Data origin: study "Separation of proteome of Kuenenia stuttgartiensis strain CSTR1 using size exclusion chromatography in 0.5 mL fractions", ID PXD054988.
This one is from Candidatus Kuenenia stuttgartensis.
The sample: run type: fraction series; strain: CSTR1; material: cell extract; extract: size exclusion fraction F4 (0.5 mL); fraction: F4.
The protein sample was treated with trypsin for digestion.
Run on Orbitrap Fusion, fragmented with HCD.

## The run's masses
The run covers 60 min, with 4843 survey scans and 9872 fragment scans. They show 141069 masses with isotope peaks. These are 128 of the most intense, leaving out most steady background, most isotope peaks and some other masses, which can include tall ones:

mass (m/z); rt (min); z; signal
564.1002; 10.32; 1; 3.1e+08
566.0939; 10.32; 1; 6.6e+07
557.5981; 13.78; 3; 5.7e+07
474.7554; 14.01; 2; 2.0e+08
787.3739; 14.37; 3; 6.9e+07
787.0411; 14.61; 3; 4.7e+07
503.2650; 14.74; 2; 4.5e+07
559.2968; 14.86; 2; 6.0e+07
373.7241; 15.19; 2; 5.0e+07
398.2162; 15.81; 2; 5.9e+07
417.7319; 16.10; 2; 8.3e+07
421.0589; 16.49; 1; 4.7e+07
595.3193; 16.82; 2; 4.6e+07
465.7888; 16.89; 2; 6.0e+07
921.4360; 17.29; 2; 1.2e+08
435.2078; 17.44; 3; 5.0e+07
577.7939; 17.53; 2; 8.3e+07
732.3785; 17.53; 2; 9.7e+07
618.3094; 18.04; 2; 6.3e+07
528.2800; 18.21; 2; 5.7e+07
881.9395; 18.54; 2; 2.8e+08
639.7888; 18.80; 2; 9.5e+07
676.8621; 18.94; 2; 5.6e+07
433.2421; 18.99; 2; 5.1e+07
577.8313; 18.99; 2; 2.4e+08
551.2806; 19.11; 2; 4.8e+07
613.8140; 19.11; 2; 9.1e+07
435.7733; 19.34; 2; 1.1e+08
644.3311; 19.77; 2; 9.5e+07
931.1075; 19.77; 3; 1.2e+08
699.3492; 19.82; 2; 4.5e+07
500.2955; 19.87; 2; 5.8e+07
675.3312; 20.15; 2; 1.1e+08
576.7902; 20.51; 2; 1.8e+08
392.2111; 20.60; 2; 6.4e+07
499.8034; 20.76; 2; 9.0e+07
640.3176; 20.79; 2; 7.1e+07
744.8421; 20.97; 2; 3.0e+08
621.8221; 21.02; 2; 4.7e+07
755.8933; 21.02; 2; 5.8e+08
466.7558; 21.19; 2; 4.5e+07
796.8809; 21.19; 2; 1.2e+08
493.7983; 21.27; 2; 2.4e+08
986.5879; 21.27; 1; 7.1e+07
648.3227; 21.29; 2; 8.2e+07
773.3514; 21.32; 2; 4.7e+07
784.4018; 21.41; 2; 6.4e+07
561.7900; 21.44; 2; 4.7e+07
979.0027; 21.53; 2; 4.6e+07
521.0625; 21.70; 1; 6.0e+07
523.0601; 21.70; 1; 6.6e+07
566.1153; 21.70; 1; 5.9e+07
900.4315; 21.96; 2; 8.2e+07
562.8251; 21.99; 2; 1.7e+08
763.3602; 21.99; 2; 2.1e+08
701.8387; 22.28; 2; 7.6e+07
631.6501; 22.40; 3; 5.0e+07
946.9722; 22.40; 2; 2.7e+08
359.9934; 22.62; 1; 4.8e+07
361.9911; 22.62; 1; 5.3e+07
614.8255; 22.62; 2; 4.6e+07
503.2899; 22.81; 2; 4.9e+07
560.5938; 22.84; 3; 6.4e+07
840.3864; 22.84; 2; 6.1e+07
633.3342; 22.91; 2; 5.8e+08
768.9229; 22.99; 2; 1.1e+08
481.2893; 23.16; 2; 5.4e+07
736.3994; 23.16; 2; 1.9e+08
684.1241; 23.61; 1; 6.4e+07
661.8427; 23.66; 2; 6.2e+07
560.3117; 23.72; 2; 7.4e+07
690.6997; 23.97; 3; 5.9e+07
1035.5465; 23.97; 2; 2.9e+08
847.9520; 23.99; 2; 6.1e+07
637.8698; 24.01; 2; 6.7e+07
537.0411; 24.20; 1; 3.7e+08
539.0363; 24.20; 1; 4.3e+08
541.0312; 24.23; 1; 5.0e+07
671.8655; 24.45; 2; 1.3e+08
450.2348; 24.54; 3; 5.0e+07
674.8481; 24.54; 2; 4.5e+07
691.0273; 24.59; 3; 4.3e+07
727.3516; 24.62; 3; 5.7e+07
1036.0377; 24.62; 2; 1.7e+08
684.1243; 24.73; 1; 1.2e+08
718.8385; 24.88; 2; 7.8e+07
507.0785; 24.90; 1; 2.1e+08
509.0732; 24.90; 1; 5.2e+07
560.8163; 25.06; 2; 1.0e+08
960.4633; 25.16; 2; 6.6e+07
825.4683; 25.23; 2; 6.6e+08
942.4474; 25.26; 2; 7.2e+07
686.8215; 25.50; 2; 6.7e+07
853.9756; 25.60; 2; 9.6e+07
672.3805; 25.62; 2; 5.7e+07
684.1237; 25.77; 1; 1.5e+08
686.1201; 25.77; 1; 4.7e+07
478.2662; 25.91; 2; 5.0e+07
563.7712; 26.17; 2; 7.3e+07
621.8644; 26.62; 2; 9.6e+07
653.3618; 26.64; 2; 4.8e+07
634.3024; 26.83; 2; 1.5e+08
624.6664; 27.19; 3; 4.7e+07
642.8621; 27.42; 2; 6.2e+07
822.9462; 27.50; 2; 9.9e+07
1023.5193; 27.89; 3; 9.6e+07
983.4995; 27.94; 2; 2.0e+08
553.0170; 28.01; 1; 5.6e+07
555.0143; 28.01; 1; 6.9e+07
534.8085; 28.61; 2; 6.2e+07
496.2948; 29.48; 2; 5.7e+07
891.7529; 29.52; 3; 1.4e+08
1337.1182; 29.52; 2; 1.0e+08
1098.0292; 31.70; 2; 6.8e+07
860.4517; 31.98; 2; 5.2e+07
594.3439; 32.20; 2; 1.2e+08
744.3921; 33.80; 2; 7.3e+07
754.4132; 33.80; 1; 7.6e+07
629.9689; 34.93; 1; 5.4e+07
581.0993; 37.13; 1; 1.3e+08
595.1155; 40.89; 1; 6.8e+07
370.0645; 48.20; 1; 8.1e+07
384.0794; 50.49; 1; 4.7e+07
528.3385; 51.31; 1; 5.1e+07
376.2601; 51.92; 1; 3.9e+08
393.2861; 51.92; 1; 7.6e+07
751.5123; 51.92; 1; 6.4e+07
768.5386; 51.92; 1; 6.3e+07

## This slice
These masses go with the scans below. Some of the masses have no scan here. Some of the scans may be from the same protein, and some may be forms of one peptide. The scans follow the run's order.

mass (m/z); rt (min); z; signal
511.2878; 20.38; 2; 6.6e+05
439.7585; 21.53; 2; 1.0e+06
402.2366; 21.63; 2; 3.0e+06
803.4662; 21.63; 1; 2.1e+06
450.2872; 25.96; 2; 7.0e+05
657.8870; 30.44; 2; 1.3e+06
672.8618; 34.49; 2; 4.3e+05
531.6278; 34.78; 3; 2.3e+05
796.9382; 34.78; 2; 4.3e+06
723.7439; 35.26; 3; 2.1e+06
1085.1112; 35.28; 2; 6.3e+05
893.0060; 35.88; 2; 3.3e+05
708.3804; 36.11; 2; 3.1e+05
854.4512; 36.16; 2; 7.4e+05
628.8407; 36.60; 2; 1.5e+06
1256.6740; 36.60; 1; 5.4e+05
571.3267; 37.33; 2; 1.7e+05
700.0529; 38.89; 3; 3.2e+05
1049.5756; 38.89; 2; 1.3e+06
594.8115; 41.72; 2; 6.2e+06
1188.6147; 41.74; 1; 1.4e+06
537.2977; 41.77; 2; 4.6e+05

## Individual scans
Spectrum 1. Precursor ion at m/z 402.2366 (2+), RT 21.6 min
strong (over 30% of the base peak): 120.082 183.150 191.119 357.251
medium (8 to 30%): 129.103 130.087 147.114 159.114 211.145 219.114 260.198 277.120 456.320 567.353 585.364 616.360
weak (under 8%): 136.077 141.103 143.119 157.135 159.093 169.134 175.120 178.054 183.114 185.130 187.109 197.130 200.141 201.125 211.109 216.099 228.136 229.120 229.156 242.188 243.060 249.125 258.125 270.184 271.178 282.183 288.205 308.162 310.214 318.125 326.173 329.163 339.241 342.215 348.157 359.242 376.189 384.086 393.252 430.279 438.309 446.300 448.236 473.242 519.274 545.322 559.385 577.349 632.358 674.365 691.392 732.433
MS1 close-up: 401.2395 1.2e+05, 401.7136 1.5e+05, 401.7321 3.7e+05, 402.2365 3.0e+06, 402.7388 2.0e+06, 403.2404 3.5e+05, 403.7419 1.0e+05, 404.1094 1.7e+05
Ion assignments: 120.082 [imm. F] | 129.103 [y1-H2O] | 130.087 [y1-NH3] | 147.114 [y1] | 169.134 [VP-CO internal] | 183.150 [PI-CO internal] | 191.119 [a2] | 197.130 [VP internal] | 201.125 [EV-CO internal] | 211.109 [EV-H2O internal] | 211.145 [PI internal] | 219.114 [b2] | 229.120 [EV internal] | 242.188 [y2-H2O] | 249.125 [FE-CO internal] | 260.198 [y2] | 277.120 [FE internal] | 308.162 [EVP-H2O internal] | 310.214 [VPI internal] | 326.173 [EVP internal] | 339.241 [y3-H2O] | 348.157 [b3] | 357.251 [y3] | 376.189 [FEV internal] | 438.309 [y4-H2O] | 456.320 [y4] | 473.242 [FEVP internal] | 567.353 [y5-H2O] | 585.364 [y5] | 732.433 [y6]
Rank 1: AFEVPIK
Reliability: firm
Source protein: Putative hydroxylamine oxidoreductase hao (hao, Q1Q5N7, Kuenenia stuttgartiensis)

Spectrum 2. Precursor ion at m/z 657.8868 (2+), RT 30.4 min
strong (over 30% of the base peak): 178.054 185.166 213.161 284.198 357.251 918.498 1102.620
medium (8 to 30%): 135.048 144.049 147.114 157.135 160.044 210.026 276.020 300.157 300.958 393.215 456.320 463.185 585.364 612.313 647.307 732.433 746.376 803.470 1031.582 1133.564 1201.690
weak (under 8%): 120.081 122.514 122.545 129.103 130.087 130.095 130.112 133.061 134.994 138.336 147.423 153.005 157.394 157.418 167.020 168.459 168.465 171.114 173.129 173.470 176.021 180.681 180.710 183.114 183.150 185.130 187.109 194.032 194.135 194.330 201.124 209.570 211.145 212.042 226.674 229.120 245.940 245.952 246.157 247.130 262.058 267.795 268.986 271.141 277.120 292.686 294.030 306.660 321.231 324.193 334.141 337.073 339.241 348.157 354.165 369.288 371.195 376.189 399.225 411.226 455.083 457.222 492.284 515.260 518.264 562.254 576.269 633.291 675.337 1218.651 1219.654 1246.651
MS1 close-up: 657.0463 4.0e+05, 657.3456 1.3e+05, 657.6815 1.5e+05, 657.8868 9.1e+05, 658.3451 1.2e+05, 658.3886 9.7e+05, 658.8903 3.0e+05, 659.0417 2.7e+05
Compared with scan 1, this peptide measures about 511.30 Da heavier. The peaks in common include that scan's y1, y3, y4, y5 and y6.
Ion assignments: 120.081 [imm. F] | 129.103 [y1-H2O] | 130.087 [y1-NH3] | 147.114 [y1] | 157.135 [AL-CO internal] | 171.114 [VA internal] | 183.150 [PI-CO internal] | 185.130 [AL internal] | 185.166 [a2] | 201.124 [LD-CO internal] | 211.145 [PI internal] | 213.161 [b2] | 229.120 [LD internal] | 277.120 [FE internal] | 284.198 [b3] | 300.157 [ALD internal] | 334.141 [DAF internal] | 339.241 [y3-H2O] | 348.157 [AFE internal] | 357.251 [y3] | 371.195 [ALDA internal] | 376.189 [FEV internal] | 399.225 [VALD internal] | 456.320 [y4] | 463.185 [DAFE internal] | 585.364 [y5] | 732.433 [y6] | 803.470 [y7] | 918.498 [y8] | 1031.582 [y9] | 1102.620 [y10] | 1201.690 [y11]
Rank 1: IVALDAFEVPIK
Reliability: firm
Source protein: Putative hydroxylamine oxidoreductase hao (hao, Q1Q5N7, Kuenenia stuttgartiensis)

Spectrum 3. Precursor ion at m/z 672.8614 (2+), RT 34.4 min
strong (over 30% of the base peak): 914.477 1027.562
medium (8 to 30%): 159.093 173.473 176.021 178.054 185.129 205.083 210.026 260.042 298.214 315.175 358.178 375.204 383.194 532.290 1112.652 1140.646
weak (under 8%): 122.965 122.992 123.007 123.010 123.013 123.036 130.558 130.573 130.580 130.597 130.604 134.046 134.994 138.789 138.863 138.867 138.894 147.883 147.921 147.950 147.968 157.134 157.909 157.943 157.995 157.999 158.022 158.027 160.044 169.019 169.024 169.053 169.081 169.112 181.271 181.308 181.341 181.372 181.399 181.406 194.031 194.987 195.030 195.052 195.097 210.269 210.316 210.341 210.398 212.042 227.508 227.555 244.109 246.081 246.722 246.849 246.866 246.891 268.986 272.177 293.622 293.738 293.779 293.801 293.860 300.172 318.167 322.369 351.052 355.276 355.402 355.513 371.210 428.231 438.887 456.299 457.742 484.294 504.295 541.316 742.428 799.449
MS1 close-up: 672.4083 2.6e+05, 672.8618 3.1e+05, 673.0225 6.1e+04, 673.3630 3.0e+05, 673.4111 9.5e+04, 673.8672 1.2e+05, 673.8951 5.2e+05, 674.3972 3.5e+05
Ion assignments: 134.046 [y1] | 205.083 [y2] | 298.214 [ILA internal] | 318.167 [y3] | 383.194 [PLGD internal] | 457.742 [b8 2+] | 504.295 [a4] | 532.290 [b4] | 742.428 [b6] | 799.449 [b7] | 914.477 [b8] | 1027.562 [b9] | 1112.652 [a10] | 1140.646 [b10]
Rank 1: RDIFPLGDILAD
Reliability: firm
Source protein: Putative hydroxylamine oxidoreductase hao (hao, Q1Q5N7, Kuenenia stuttgartiensis)

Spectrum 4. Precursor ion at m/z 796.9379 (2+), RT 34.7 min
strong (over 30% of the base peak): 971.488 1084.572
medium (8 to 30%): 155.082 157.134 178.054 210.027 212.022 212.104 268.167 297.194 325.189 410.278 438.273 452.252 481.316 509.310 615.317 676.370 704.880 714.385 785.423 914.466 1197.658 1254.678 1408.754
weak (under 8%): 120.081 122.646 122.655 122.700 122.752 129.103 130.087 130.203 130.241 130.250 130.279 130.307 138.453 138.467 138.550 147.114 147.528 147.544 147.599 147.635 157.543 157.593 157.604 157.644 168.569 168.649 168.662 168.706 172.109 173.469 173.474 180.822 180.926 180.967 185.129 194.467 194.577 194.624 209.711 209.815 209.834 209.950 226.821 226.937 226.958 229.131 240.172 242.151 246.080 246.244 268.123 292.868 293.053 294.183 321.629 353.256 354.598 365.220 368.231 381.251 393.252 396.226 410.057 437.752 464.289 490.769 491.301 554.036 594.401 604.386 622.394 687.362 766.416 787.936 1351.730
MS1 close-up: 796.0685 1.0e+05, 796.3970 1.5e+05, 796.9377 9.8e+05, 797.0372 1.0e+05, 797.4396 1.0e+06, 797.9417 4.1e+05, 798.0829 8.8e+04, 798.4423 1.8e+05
Ion assignments: 120.081 [imm. F] | 129.103 [y1-H2O] | 130.087 [y1-NH3] | 147.114 [y1] | 155.082 [GP internal] | 157.134 [a2] | 185.129 [b2] | 212.104 [GPG internal] | 242.151 [b3] | 268.167 [LGP internal] | 294.183 [y2] | 325.189 [LGPG internal] | 365.220 [y3] | 368.231 [a5] | 381.251 [PGLL internal] | 396.226 [b5] | 438.273 [PGLLG internal] | 452.252 [y4] | 481.316 [a6] | 491.301 [b6-H2O] | 509.310 [b6] | 594.401 [a7] | 604.386 [b7-H2O] | 615.317 [y5] | 622.394 [b7] | 676.370 [y13 2+] | 704.880 [y14 2+] | 714.385 [y6] | 785.423 [y7] | 787.936 [precursor-H2O 2+] | 914.466 [y8] | 971.488 [y9] | 1084.572 [y10] | 1197.658 [y11] | 1254.678 [y12] | 1351.730 [y13] | 1408.754 [y14]
Rank 1: ALGPGLLGEAVYSAFK
Reliability: firm
Source protein: Putative hydroxylamine oxidoreductase hao (hao, Q1Q5N7, Kuenenia stuttgartiensis)

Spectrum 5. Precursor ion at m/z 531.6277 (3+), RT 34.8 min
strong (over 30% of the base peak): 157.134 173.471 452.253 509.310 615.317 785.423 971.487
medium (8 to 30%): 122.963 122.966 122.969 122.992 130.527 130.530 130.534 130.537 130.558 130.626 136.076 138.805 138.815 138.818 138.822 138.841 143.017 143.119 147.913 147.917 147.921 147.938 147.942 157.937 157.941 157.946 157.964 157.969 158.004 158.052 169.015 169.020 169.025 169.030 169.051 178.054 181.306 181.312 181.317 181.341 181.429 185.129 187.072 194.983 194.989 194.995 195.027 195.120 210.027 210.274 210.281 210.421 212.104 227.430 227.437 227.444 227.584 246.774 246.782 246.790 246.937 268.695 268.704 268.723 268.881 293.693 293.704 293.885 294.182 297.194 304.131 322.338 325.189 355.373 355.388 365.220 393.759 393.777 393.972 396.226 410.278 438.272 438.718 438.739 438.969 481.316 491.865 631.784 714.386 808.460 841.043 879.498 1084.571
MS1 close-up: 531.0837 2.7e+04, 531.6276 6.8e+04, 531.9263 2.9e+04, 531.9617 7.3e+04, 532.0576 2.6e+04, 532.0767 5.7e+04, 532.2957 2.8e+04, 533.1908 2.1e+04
The same neutral mass as scan 4, at another charge and at about the same time. Shared peaks include scan 4's y2, y3, y4, y5, y6, y7, y9 and y10.
Ion assignments: 136.076 [imm. Y] | 157.134 [a2] | 185.129 [b2] | 212.104 [GPG internal] | 294.182 [y2] | 325.189 [LGPG internal] | 365.220 [y3] | 396.226 [b5] | 438.272 [PGLLG internal] | 452.253 [y4] | 481.316 [a6] | 509.310 [b6] | 615.317 [y5] | 714.386 [y6] | 785.423 [y7] | 808.460 [b9] | 879.498 [b10] | 971.487 [y9] | 1084.571 [y10]
Rank 1: ALGPGLLGEAVYSAFK
Reliability: firm
Source protein: Putative hydroxylamine oxidoreductase hao (hao, Q1Q5N7, Kuenenia stuttgartiensis)

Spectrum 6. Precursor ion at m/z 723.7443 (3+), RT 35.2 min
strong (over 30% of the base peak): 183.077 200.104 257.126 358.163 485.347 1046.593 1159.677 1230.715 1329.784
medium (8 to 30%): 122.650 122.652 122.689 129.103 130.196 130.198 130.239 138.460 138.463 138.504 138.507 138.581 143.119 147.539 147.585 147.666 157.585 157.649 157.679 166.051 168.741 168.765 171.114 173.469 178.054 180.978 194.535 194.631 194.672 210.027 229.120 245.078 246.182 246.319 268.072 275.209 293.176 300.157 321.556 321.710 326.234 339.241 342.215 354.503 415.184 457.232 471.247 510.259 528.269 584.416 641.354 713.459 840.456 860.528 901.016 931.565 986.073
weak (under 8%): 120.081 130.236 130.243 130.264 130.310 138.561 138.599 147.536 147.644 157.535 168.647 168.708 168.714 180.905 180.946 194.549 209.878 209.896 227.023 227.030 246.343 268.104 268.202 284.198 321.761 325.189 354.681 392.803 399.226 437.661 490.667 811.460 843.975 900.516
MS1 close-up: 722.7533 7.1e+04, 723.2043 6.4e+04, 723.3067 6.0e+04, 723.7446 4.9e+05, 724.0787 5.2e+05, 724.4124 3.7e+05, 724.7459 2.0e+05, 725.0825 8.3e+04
Ion assignments: 120.081 [imm. F] | 129.103 [y1-H2O] | 143.119 [GI-CO internal] | 171.114 [GI internal] | 183.077 [b2-NH3] | 200.104 [b2] | 229.120 [LD internal] | 245.078 [DE internal] | 257.126 [b3] | 275.209 [y2] | 284.198 [y5-NH3 2+] | 300.157 [ALD internal] | 339.241 [PIK internal] | 358.163 [LDE internal] | 399.226 [GILD internal] | 457.232 [DEIV internal] | 471.247 [ILDE internal] | 485.347 [y4] | 584.416 [y5] | 713.459 [y6] | 840.456 [b8] | 843.975 [y15 2+] | 860.528 [y7] | 900.516 [y16 2+] | 901.016 [y16 2+ M+1] | 931.565 [y8] | 1046.593 [y9] | 1159.677 [y10] | 1230.715 [y11] | 1329.784 [y12]
Rank 1: AQGILDEIVALDAFEVPIKK
Reliability: firm
Source protein: Putative hydroxylamine oxidoreductase hao (hao, Q1Q5N7, Kuenenia stuttgartiensis)

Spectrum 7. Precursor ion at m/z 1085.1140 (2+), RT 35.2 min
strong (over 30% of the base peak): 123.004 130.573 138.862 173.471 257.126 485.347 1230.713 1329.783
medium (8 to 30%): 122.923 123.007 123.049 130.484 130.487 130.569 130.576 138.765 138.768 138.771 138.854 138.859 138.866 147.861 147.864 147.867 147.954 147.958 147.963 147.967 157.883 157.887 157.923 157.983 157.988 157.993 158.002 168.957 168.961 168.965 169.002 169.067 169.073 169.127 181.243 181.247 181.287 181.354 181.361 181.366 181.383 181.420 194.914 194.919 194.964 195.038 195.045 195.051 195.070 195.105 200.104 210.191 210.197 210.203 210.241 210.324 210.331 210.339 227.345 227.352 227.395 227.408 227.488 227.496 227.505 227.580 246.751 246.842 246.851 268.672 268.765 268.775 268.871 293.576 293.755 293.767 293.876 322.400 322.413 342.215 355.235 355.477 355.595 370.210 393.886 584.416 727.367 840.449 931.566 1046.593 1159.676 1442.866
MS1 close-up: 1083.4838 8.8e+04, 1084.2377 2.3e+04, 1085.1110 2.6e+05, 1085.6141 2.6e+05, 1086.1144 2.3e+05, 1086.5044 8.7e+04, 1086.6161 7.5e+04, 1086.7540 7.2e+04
Same neutral mass as scan 6, at another charge and at about the same time. Recurring here: that scan's b8, y4, y5, y8, y9, y10, y11 and y12.
Ion assignments: 200.104 [b2] | 257.126 [b3] | 342.215 [a4] | 370.210 [b4] | 485.347 [y4] | 584.416 [y5] | 727.367 [b7] | 840.449 [b8] | 931.566 [y8] | 1046.593 [y9] | 1159.676 [y10] | 1230.713 [y11] | 1329.783 [y12] | 1442.866 [y13]
Rank 1: AQGILDEIVALDAFEVPIKK
Reliability: firm
Source protein: Putative hydroxylamine oxidoreductase hao (hao, Q1Q5N7, Kuenenia stuttgartiensis)

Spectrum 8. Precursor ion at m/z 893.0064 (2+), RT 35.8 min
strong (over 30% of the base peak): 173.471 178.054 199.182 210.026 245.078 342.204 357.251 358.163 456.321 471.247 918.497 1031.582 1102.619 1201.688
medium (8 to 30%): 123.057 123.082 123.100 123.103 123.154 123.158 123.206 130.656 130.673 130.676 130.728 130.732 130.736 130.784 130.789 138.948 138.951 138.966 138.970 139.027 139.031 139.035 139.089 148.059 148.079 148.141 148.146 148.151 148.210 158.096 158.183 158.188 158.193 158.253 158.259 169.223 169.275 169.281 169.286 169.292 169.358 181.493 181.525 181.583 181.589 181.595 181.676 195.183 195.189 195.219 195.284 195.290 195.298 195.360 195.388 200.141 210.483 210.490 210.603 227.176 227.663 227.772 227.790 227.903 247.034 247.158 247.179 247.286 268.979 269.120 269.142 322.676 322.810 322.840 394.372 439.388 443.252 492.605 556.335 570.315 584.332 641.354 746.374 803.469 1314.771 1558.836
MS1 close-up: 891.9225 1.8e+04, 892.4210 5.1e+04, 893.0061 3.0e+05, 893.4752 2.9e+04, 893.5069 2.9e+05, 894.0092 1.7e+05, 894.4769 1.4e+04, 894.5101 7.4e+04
Against scan 2, the neutral mass is about 470.24 Da heavier. The peaks in common include that scan's y3, y4, y7, y8, y9, y10 and y11.
Ion assignments: 199.182 [a2] | 227.176 [b2] | 342.204 [b3] | 357.251 [y3] | 358.163 [LDE internal] | 443.252 [a4] | 456.321 [y4] | 471.247 [b4] | 556.335 [a5] | 584.332 [b5] | 803.469 [y7] | 918.497 [y8] | 1031.582 [y9] | 1102.619 [y10] | 1201.688 [y11] | 1314.771 [y12] | 1558.836 [y14]
Rank 1: ILDEIVALDAFEVPIK
Reliability: firm
Source protein: Putative hydroxylamine oxidoreductase hao (hao, Q1Q5N7, Kuenenia stuttgartiensis)

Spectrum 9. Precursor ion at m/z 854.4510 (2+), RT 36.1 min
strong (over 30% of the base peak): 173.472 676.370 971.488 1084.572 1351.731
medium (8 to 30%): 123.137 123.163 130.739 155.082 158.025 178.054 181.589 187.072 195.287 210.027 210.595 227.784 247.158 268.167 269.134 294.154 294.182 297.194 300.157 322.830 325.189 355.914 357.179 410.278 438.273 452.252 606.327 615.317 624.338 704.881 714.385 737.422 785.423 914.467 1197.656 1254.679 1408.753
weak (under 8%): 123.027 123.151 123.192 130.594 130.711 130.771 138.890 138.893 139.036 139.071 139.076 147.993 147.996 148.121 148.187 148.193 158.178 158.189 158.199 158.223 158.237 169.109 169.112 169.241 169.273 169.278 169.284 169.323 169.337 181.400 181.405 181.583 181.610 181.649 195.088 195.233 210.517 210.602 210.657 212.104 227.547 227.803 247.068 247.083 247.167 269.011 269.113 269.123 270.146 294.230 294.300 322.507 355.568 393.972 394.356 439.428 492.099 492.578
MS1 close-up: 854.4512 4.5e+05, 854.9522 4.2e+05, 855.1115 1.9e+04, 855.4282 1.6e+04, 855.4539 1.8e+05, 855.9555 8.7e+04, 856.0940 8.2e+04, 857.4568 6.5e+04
Relative to scan 5, the neutral mass is about 115.03 Da heavier. Recurring here: that scan's y2, y4, y5, y6, y7, y9 and y10. Shifted by that mass: that scan's b2 to 300.157 (b3 here), b6 to 624.338 (b7 here).
Ion assignments: 187.072 [b2] | 212.104 [GPG internal] | 268.167 [LGP internal] | 294.182 [y2] | 300.157 [b3] | 325.189 [LGPG internal] | 357.179 [b4] | 438.273 [PGLLG internal] | 452.252 [y4] | 606.327 [b7-H2O] | 615.317 [y5] | 624.338 [b7] | 676.370 [y13 2+] | 704.881 [y14 2+] | 714.385 [y6] | 737.422 [b8] | 785.423 [y7] | 914.467 [y8] | 971.488 [y9] | 1084.572 [y10] | 1197.656 [y11] | 1254.679 [y12] | 1351.731 [y13] | 1408.753 [y14]
Rank 1: DALGPGLLGEAVYSAFK
Reliability: firm
Source protein: Putative hydroxylamine oxidoreductase hao (hao, Q1Q5N7, Kuenenia stuttgartiensis)

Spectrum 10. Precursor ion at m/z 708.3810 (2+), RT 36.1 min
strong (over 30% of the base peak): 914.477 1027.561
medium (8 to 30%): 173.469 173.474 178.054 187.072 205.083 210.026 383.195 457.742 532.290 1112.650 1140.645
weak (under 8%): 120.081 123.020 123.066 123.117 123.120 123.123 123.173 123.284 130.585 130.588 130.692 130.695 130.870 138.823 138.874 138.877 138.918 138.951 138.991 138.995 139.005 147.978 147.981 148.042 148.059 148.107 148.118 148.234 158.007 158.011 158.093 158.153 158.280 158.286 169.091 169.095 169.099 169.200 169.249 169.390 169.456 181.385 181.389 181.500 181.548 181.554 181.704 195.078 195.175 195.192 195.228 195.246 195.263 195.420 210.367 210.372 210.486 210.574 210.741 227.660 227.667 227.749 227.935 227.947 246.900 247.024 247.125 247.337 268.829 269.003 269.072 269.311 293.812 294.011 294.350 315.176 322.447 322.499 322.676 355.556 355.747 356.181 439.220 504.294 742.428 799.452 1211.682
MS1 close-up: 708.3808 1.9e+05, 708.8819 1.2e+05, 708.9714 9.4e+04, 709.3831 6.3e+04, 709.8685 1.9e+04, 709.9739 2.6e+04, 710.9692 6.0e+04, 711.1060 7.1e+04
Compared with scan 3, the neutral mass is about 71.04 Da heavier. Recurring here: that scan's b4, b6, b7, b8, b8 2+, b9 and b10. Moved by the same mass: scan 3's y1 to 205.083 (y2 here).
Ion assignments: 120.081 [imm. F] | 187.072 [y2-H2O] | 205.083 [y2] | 383.195 [PLGD internal] | 457.742 [b8 2+] | 504.294 [a4] | 532.290 [b4] | 742.428 [b6] | 799.452 [b7] | 914.477 [b8] | 1027.561 [b9] | 1112.650 [a10] | 1140.645 [b10] | 1211.682 [b11]
Rank 1: RDIFPLGDILADA
Reliability: firm
Source protein: Putative hydroxylamine oxidoreductase hao (hao, Q1Q5N7, Kuenenia stuttgartiensis)

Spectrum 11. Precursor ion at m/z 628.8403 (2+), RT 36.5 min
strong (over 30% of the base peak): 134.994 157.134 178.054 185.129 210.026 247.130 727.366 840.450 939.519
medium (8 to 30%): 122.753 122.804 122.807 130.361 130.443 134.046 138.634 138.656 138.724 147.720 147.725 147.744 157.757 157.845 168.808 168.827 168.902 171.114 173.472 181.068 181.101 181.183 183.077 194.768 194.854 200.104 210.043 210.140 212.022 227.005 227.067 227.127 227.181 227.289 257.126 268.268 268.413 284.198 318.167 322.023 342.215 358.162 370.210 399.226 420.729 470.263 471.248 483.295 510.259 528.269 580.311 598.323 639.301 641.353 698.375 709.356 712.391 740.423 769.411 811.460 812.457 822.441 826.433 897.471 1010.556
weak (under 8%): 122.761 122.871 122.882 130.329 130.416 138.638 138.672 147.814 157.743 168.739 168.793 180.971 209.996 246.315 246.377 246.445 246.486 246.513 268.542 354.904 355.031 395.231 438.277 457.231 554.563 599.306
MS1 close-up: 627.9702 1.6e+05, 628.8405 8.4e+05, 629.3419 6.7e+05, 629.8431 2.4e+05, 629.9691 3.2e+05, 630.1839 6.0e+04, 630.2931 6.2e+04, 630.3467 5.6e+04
Relative to scan 6, the neutral mass is about 912.55 Da lighter. Recurring here: scan 6's b2, b3 and b8. Shifted by that mass: scan 6's y9 to 134.046 (y1 here), y10 to 247.130 (y2 here), y11 to 318.167 (y3 here).
Ion assignments: 134.046 [y1] | 183.077 [b2-NH3] | 200.104 [b2] | 247.130 [y2] | 257.126 [b3] | 284.198 [GIL internal] | 318.167 [y3] | 342.215 [a4] | 358.162 [LDE internal] | 370.210 [b4] | 399.226 [y4-H2O] | 457.231 [DEIV internal] | 471.248 [ILDE internal] | 483.295 [b5] | 580.311 [b6-H2O] | 598.323 [b6] | 641.353 [y6-H2O] | 709.356 [b7-H2O] | 727.366 [b7] | 812.457 [a8] | 822.441 [b8-H2O] | 840.450 [b8] | 939.519 [b9] | 1010.556 [b10]
Rank 1: AQGILDEIVALD
Reliability: firm
Source protein: Putative hydroxylamine oxidoreductase hao (hao, Q1Q5N7, Kuenenia stuttgartiensis)

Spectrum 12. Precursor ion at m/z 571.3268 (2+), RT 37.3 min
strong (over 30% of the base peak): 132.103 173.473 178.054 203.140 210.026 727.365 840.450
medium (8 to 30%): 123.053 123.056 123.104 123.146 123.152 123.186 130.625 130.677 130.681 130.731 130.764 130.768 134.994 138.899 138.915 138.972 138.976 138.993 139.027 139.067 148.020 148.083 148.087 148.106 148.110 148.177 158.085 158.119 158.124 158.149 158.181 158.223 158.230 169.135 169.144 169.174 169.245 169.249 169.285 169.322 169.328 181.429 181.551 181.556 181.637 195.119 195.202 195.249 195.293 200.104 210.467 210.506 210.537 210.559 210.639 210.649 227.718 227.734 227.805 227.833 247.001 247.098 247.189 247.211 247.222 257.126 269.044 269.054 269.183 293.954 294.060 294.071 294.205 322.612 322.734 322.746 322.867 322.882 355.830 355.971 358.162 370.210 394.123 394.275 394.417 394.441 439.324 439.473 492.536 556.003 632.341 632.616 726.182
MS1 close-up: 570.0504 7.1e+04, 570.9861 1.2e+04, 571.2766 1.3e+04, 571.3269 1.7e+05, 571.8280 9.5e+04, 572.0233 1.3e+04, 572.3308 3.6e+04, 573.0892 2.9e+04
Compared with scan 11, this peptide measures about 115.03 Da lighter. Recurring here: scan 11's b2, b3, b4, b7 and b8. Shifted by that mass: that scan's y2 to 132.103 (y1 here), y3 to 203.140 (y2 here).
Ion assignments: 132.103 [y1] | 200.104 [b2] | 203.140 [y2] | 257.126 [b3] | 370.210 [b4] | 727.365 [b7] | 840.450 [b8]
Rank 1: AQGILDEIVAL
Reliability: good
Source protein: Putative hydroxylamine oxidoreductase hao (hao, Q1Q5N7, Kuenenia stuttgartiensis)

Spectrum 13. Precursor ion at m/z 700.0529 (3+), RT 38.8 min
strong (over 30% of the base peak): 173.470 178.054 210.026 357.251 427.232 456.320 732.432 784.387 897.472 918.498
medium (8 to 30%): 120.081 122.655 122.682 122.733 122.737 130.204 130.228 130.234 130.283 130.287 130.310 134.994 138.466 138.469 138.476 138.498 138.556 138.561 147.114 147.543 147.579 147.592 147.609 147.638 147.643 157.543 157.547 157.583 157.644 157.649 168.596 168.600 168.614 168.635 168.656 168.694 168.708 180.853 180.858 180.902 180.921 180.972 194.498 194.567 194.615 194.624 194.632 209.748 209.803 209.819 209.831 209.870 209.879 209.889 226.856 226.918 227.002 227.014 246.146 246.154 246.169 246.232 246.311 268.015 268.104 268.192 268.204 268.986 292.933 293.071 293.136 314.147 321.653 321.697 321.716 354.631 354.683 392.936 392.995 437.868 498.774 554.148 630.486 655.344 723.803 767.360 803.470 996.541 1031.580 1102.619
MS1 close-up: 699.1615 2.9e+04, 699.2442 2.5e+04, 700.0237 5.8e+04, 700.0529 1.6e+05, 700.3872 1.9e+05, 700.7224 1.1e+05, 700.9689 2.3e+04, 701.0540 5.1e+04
Against scan 8, this peptide measures about 313.14 Da heavier. Shared peaks include that scan's y3, y4, y7, y8, y9 and y10. Shifted by that mass: scan 8's b3 to 655.344 (b6 here), b4 to 784.387 (b7 here), b5 to 897.472 (b8 here).
Ion assignments: 120.081 [imm. F] | 147.114 [y1] | 314.147 [b3] | 357.251 [y3] | 427.232 [b4] | 456.320 [y4] | 655.344 [b6] | 732.432 [y6] | 767.360 [b7-NH3] | 784.387 [b7] | 803.470 [y7] | 897.472 [b8] | 918.498 [y8] | 996.541 [b9] | 1031.580 [y9] | 1102.619 [y10]
Rank 1: [+57.0215]-AQGILDEIVALDAFEVPIK
Reliability: fair
Source protein: Putative hydroxylamine oxidoreductase hao (hao, Q1Q5N7, Kuenenia stuttgartiensis), if the peptide is right

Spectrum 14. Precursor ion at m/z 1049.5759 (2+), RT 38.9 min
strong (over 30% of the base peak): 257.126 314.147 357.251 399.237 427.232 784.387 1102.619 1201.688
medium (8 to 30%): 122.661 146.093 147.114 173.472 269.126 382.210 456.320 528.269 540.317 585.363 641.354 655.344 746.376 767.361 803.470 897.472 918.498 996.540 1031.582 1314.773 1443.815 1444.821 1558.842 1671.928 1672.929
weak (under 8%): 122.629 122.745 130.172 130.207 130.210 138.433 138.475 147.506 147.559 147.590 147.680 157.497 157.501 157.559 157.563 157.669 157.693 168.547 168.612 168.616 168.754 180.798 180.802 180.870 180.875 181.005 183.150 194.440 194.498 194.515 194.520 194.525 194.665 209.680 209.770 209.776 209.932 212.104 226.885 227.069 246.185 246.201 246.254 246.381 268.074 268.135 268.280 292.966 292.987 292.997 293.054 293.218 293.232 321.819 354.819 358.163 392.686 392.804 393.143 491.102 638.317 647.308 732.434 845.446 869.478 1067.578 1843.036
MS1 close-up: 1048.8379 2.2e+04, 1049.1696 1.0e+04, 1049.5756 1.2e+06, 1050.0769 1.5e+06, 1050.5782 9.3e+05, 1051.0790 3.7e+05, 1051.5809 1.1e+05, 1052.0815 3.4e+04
Compared with scan 8, this peptide measures about 313.14 Da heavier. Recurring here: that scan's y4, y7, y8, y9, y10, y11, y12 and y14. Shifted by that mass: scan 8's b2 to 540.317 (b5 here), b3 to 655.344 (b6 here), b4 to 784.387 (b7 here), b5 to 897.472 (b8 here).
Ion assignments: 147.114 [y1] | 257.126 [b2] | 314.147 [b3] | 357.251 [y3] | 358.163 [LDE internal] | 399.237 [a4] | 427.232 [b4] | 456.320 [y4] | 540.317 [b5] | 585.363 [y5] | 638.317 [b6-NH3] | 655.344 [b6] | 732.434 [y6] | 767.361 [b7-NH3] | 784.387 [b7] | 803.470 [y7] | 869.478 [a8] | 897.472 [b8] | 918.498 [y8] | 996.540 [b9] | 1031.582 [y9] | 1067.578 [b10] | 1102.619 [y10] | 1201.688 [y11] | 1314.773 [y12] | 1443.815 [y13] | 1444.821 [y13 M+1] | 1558.842 [y14] | 1671.928 [y15] | 1672.929 [y15 M+1]
Rank 1: [+57.0215]-AQGILDEIVALDAFEVPIK
Reliability: fair
Source protein: Putative hydroxylamine oxidoreductase hao (hao, Q1Q5N7, Kuenenia stuttgartiensis), if the peptide is right

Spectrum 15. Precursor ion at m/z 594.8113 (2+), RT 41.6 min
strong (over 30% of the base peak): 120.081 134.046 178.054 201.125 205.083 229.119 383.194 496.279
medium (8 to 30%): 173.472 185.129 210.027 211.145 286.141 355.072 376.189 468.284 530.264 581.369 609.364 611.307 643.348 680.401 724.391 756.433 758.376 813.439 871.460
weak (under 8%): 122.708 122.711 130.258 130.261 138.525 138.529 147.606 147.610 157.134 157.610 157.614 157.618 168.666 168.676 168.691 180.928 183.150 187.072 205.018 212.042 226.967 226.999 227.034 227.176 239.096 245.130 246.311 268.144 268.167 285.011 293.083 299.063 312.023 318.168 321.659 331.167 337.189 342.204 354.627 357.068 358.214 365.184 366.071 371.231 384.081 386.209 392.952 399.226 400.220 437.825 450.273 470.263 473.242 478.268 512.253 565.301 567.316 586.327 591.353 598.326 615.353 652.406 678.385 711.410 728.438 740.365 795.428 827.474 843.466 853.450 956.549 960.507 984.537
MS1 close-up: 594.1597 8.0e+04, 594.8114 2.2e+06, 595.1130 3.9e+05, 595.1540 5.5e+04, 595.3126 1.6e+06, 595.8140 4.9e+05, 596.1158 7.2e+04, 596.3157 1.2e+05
Relative to scan 3, this peptide measures about 156.10 Da lighter. Recurring here: that scan's y1, y2 and y3. Shifted by that mass: that scan's b4 to 376.189 (b3 here), b6 to 586.327 (b5 here), b7 to 643.348 (b6 here), b8 to 758.376 (b7 here), b9 to 871.460 (b8 here).
Ion assignments: 120.081 [imm. F] | 134.046 [y1] | 187.072 [y2-H2O] | 201.125 [a2] | 205.083 [y2] | 229.119 [b2] | 268.167 [PLG internal] | 286.141 [LGD internal] | 318.168 [y3] | 342.204 [DIL internal] | 358.214 [IFP internal] | 376.189 [b3] | 383.194 [PLGD internal] | 399.226 [LGDI internal] | 473.242 [b4] | 496.279 [PLGDI internal] | 586.327 [b5] | 609.364 [PLGDIL internal] | 615.353 [a6] | 643.348 [b6] | 740.365 [b7-H2O] | 758.376 [b7] | 795.428 [y8-H2O] | 813.439 [y8] | 843.466 [a8] | 853.450 [b8-H2O] | 871.460 [b8] | 956.549 [a9] | 960.507 [y9] | 984.537 [b9]
Rank 1: DIFPLGDILAD
Reliability: firm
Source protein: Putative hydroxylamine oxidoreductase hao (hao, Q1Q5N7, Kuenenia stuttgartiensis)

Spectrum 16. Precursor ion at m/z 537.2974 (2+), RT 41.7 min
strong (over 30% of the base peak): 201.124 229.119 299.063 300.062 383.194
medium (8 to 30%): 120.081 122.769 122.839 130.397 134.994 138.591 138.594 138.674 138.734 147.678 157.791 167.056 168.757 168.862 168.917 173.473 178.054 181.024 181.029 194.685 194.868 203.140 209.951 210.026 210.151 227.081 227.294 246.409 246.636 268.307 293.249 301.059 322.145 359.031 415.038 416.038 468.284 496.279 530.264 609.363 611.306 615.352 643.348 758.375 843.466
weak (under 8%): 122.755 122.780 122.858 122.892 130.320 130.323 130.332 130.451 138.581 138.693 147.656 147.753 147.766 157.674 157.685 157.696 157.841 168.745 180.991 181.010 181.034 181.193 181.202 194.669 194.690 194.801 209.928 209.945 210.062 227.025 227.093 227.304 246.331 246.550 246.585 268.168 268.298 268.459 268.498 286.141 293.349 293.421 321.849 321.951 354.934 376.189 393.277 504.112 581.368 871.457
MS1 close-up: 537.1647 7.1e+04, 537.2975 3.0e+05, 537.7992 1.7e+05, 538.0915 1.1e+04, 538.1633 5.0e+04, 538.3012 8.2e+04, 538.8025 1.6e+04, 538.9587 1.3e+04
Against scan 15, the neutral mass is about 115.03 Da lighter. The peaks in common include that scan's b2, b3, b6, b7 and b8. Moved by the same mass: that scan's y3 to 203.140 (y2 here).
Ion assignments: 120.081 [imm. F] | 201.124 [a2] | 203.140 [y2] | 229.119 [b2] | 376.189 [b3] | 615.352 [a6] | 643.348 [b6] | 758.375 [b7] | 843.466 [a8] | 871.457 [b8]
Rank 1: DIFPLGDILA
Reliability: tentative
Source protein: Putative hydroxylamine oxidoreductase hao (hao, Q1Q5N7, Kuenenia stuttgartiensis), if the peptide is right

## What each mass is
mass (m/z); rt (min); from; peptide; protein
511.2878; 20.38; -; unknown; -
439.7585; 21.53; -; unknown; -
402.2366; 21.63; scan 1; AFEVPIK; hao
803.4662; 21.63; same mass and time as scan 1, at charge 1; AFEVPIK; hao
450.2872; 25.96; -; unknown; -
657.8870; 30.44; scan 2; IVALDAFEVPIK; hao
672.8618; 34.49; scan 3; RDIFPLGDILAD; hao
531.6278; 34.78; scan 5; ALGPGLLGEAVYSAFK; hao
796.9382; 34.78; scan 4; ALGPGLLGEAVYSAFK; hao
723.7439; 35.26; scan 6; AQGILDEIVALDAFEVPIKK; hao
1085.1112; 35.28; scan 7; AQGILDEIVALDAFEVPIKK; hao
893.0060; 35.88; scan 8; ILDEIVALDAFEVPIK; hao
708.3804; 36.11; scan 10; RDIFPLGDILADA; hao
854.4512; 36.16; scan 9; DALGPGLLGEAVYSAFK; hao
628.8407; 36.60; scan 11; AQGILDEIVALD; hao
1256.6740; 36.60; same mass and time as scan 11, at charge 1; AQGILDEIVALD; hao
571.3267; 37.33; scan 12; AQGILDEIVAL; hao
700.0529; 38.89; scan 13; [+57.0215]-AQGILDEIVALDAFEVPIK (uncertain); hao, if the peptide is right
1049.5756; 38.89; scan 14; [+57.0215]-AQGILDEIVALDAFEVPIK (uncertain); hao, if the peptide is right
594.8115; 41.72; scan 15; DIFPLGDILAD; hao
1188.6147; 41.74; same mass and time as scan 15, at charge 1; DIFPLGDILAD; hao
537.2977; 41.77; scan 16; DIFPLGDILA (uncertain); hao, if the peptide is right

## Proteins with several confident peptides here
- Scans 1, 2, 3, 4, 5, 6, 7, 8, 9, 10, 11, 12 and 15: 11 peptides of Putative hydroxylamine oxidoreductase hao (hao, Q1Q5N7, Kuenenia stuttgartiensis). These scans cover residues 411-458 of its 584 residues. Scans 13, 14 and 16 may belong here too.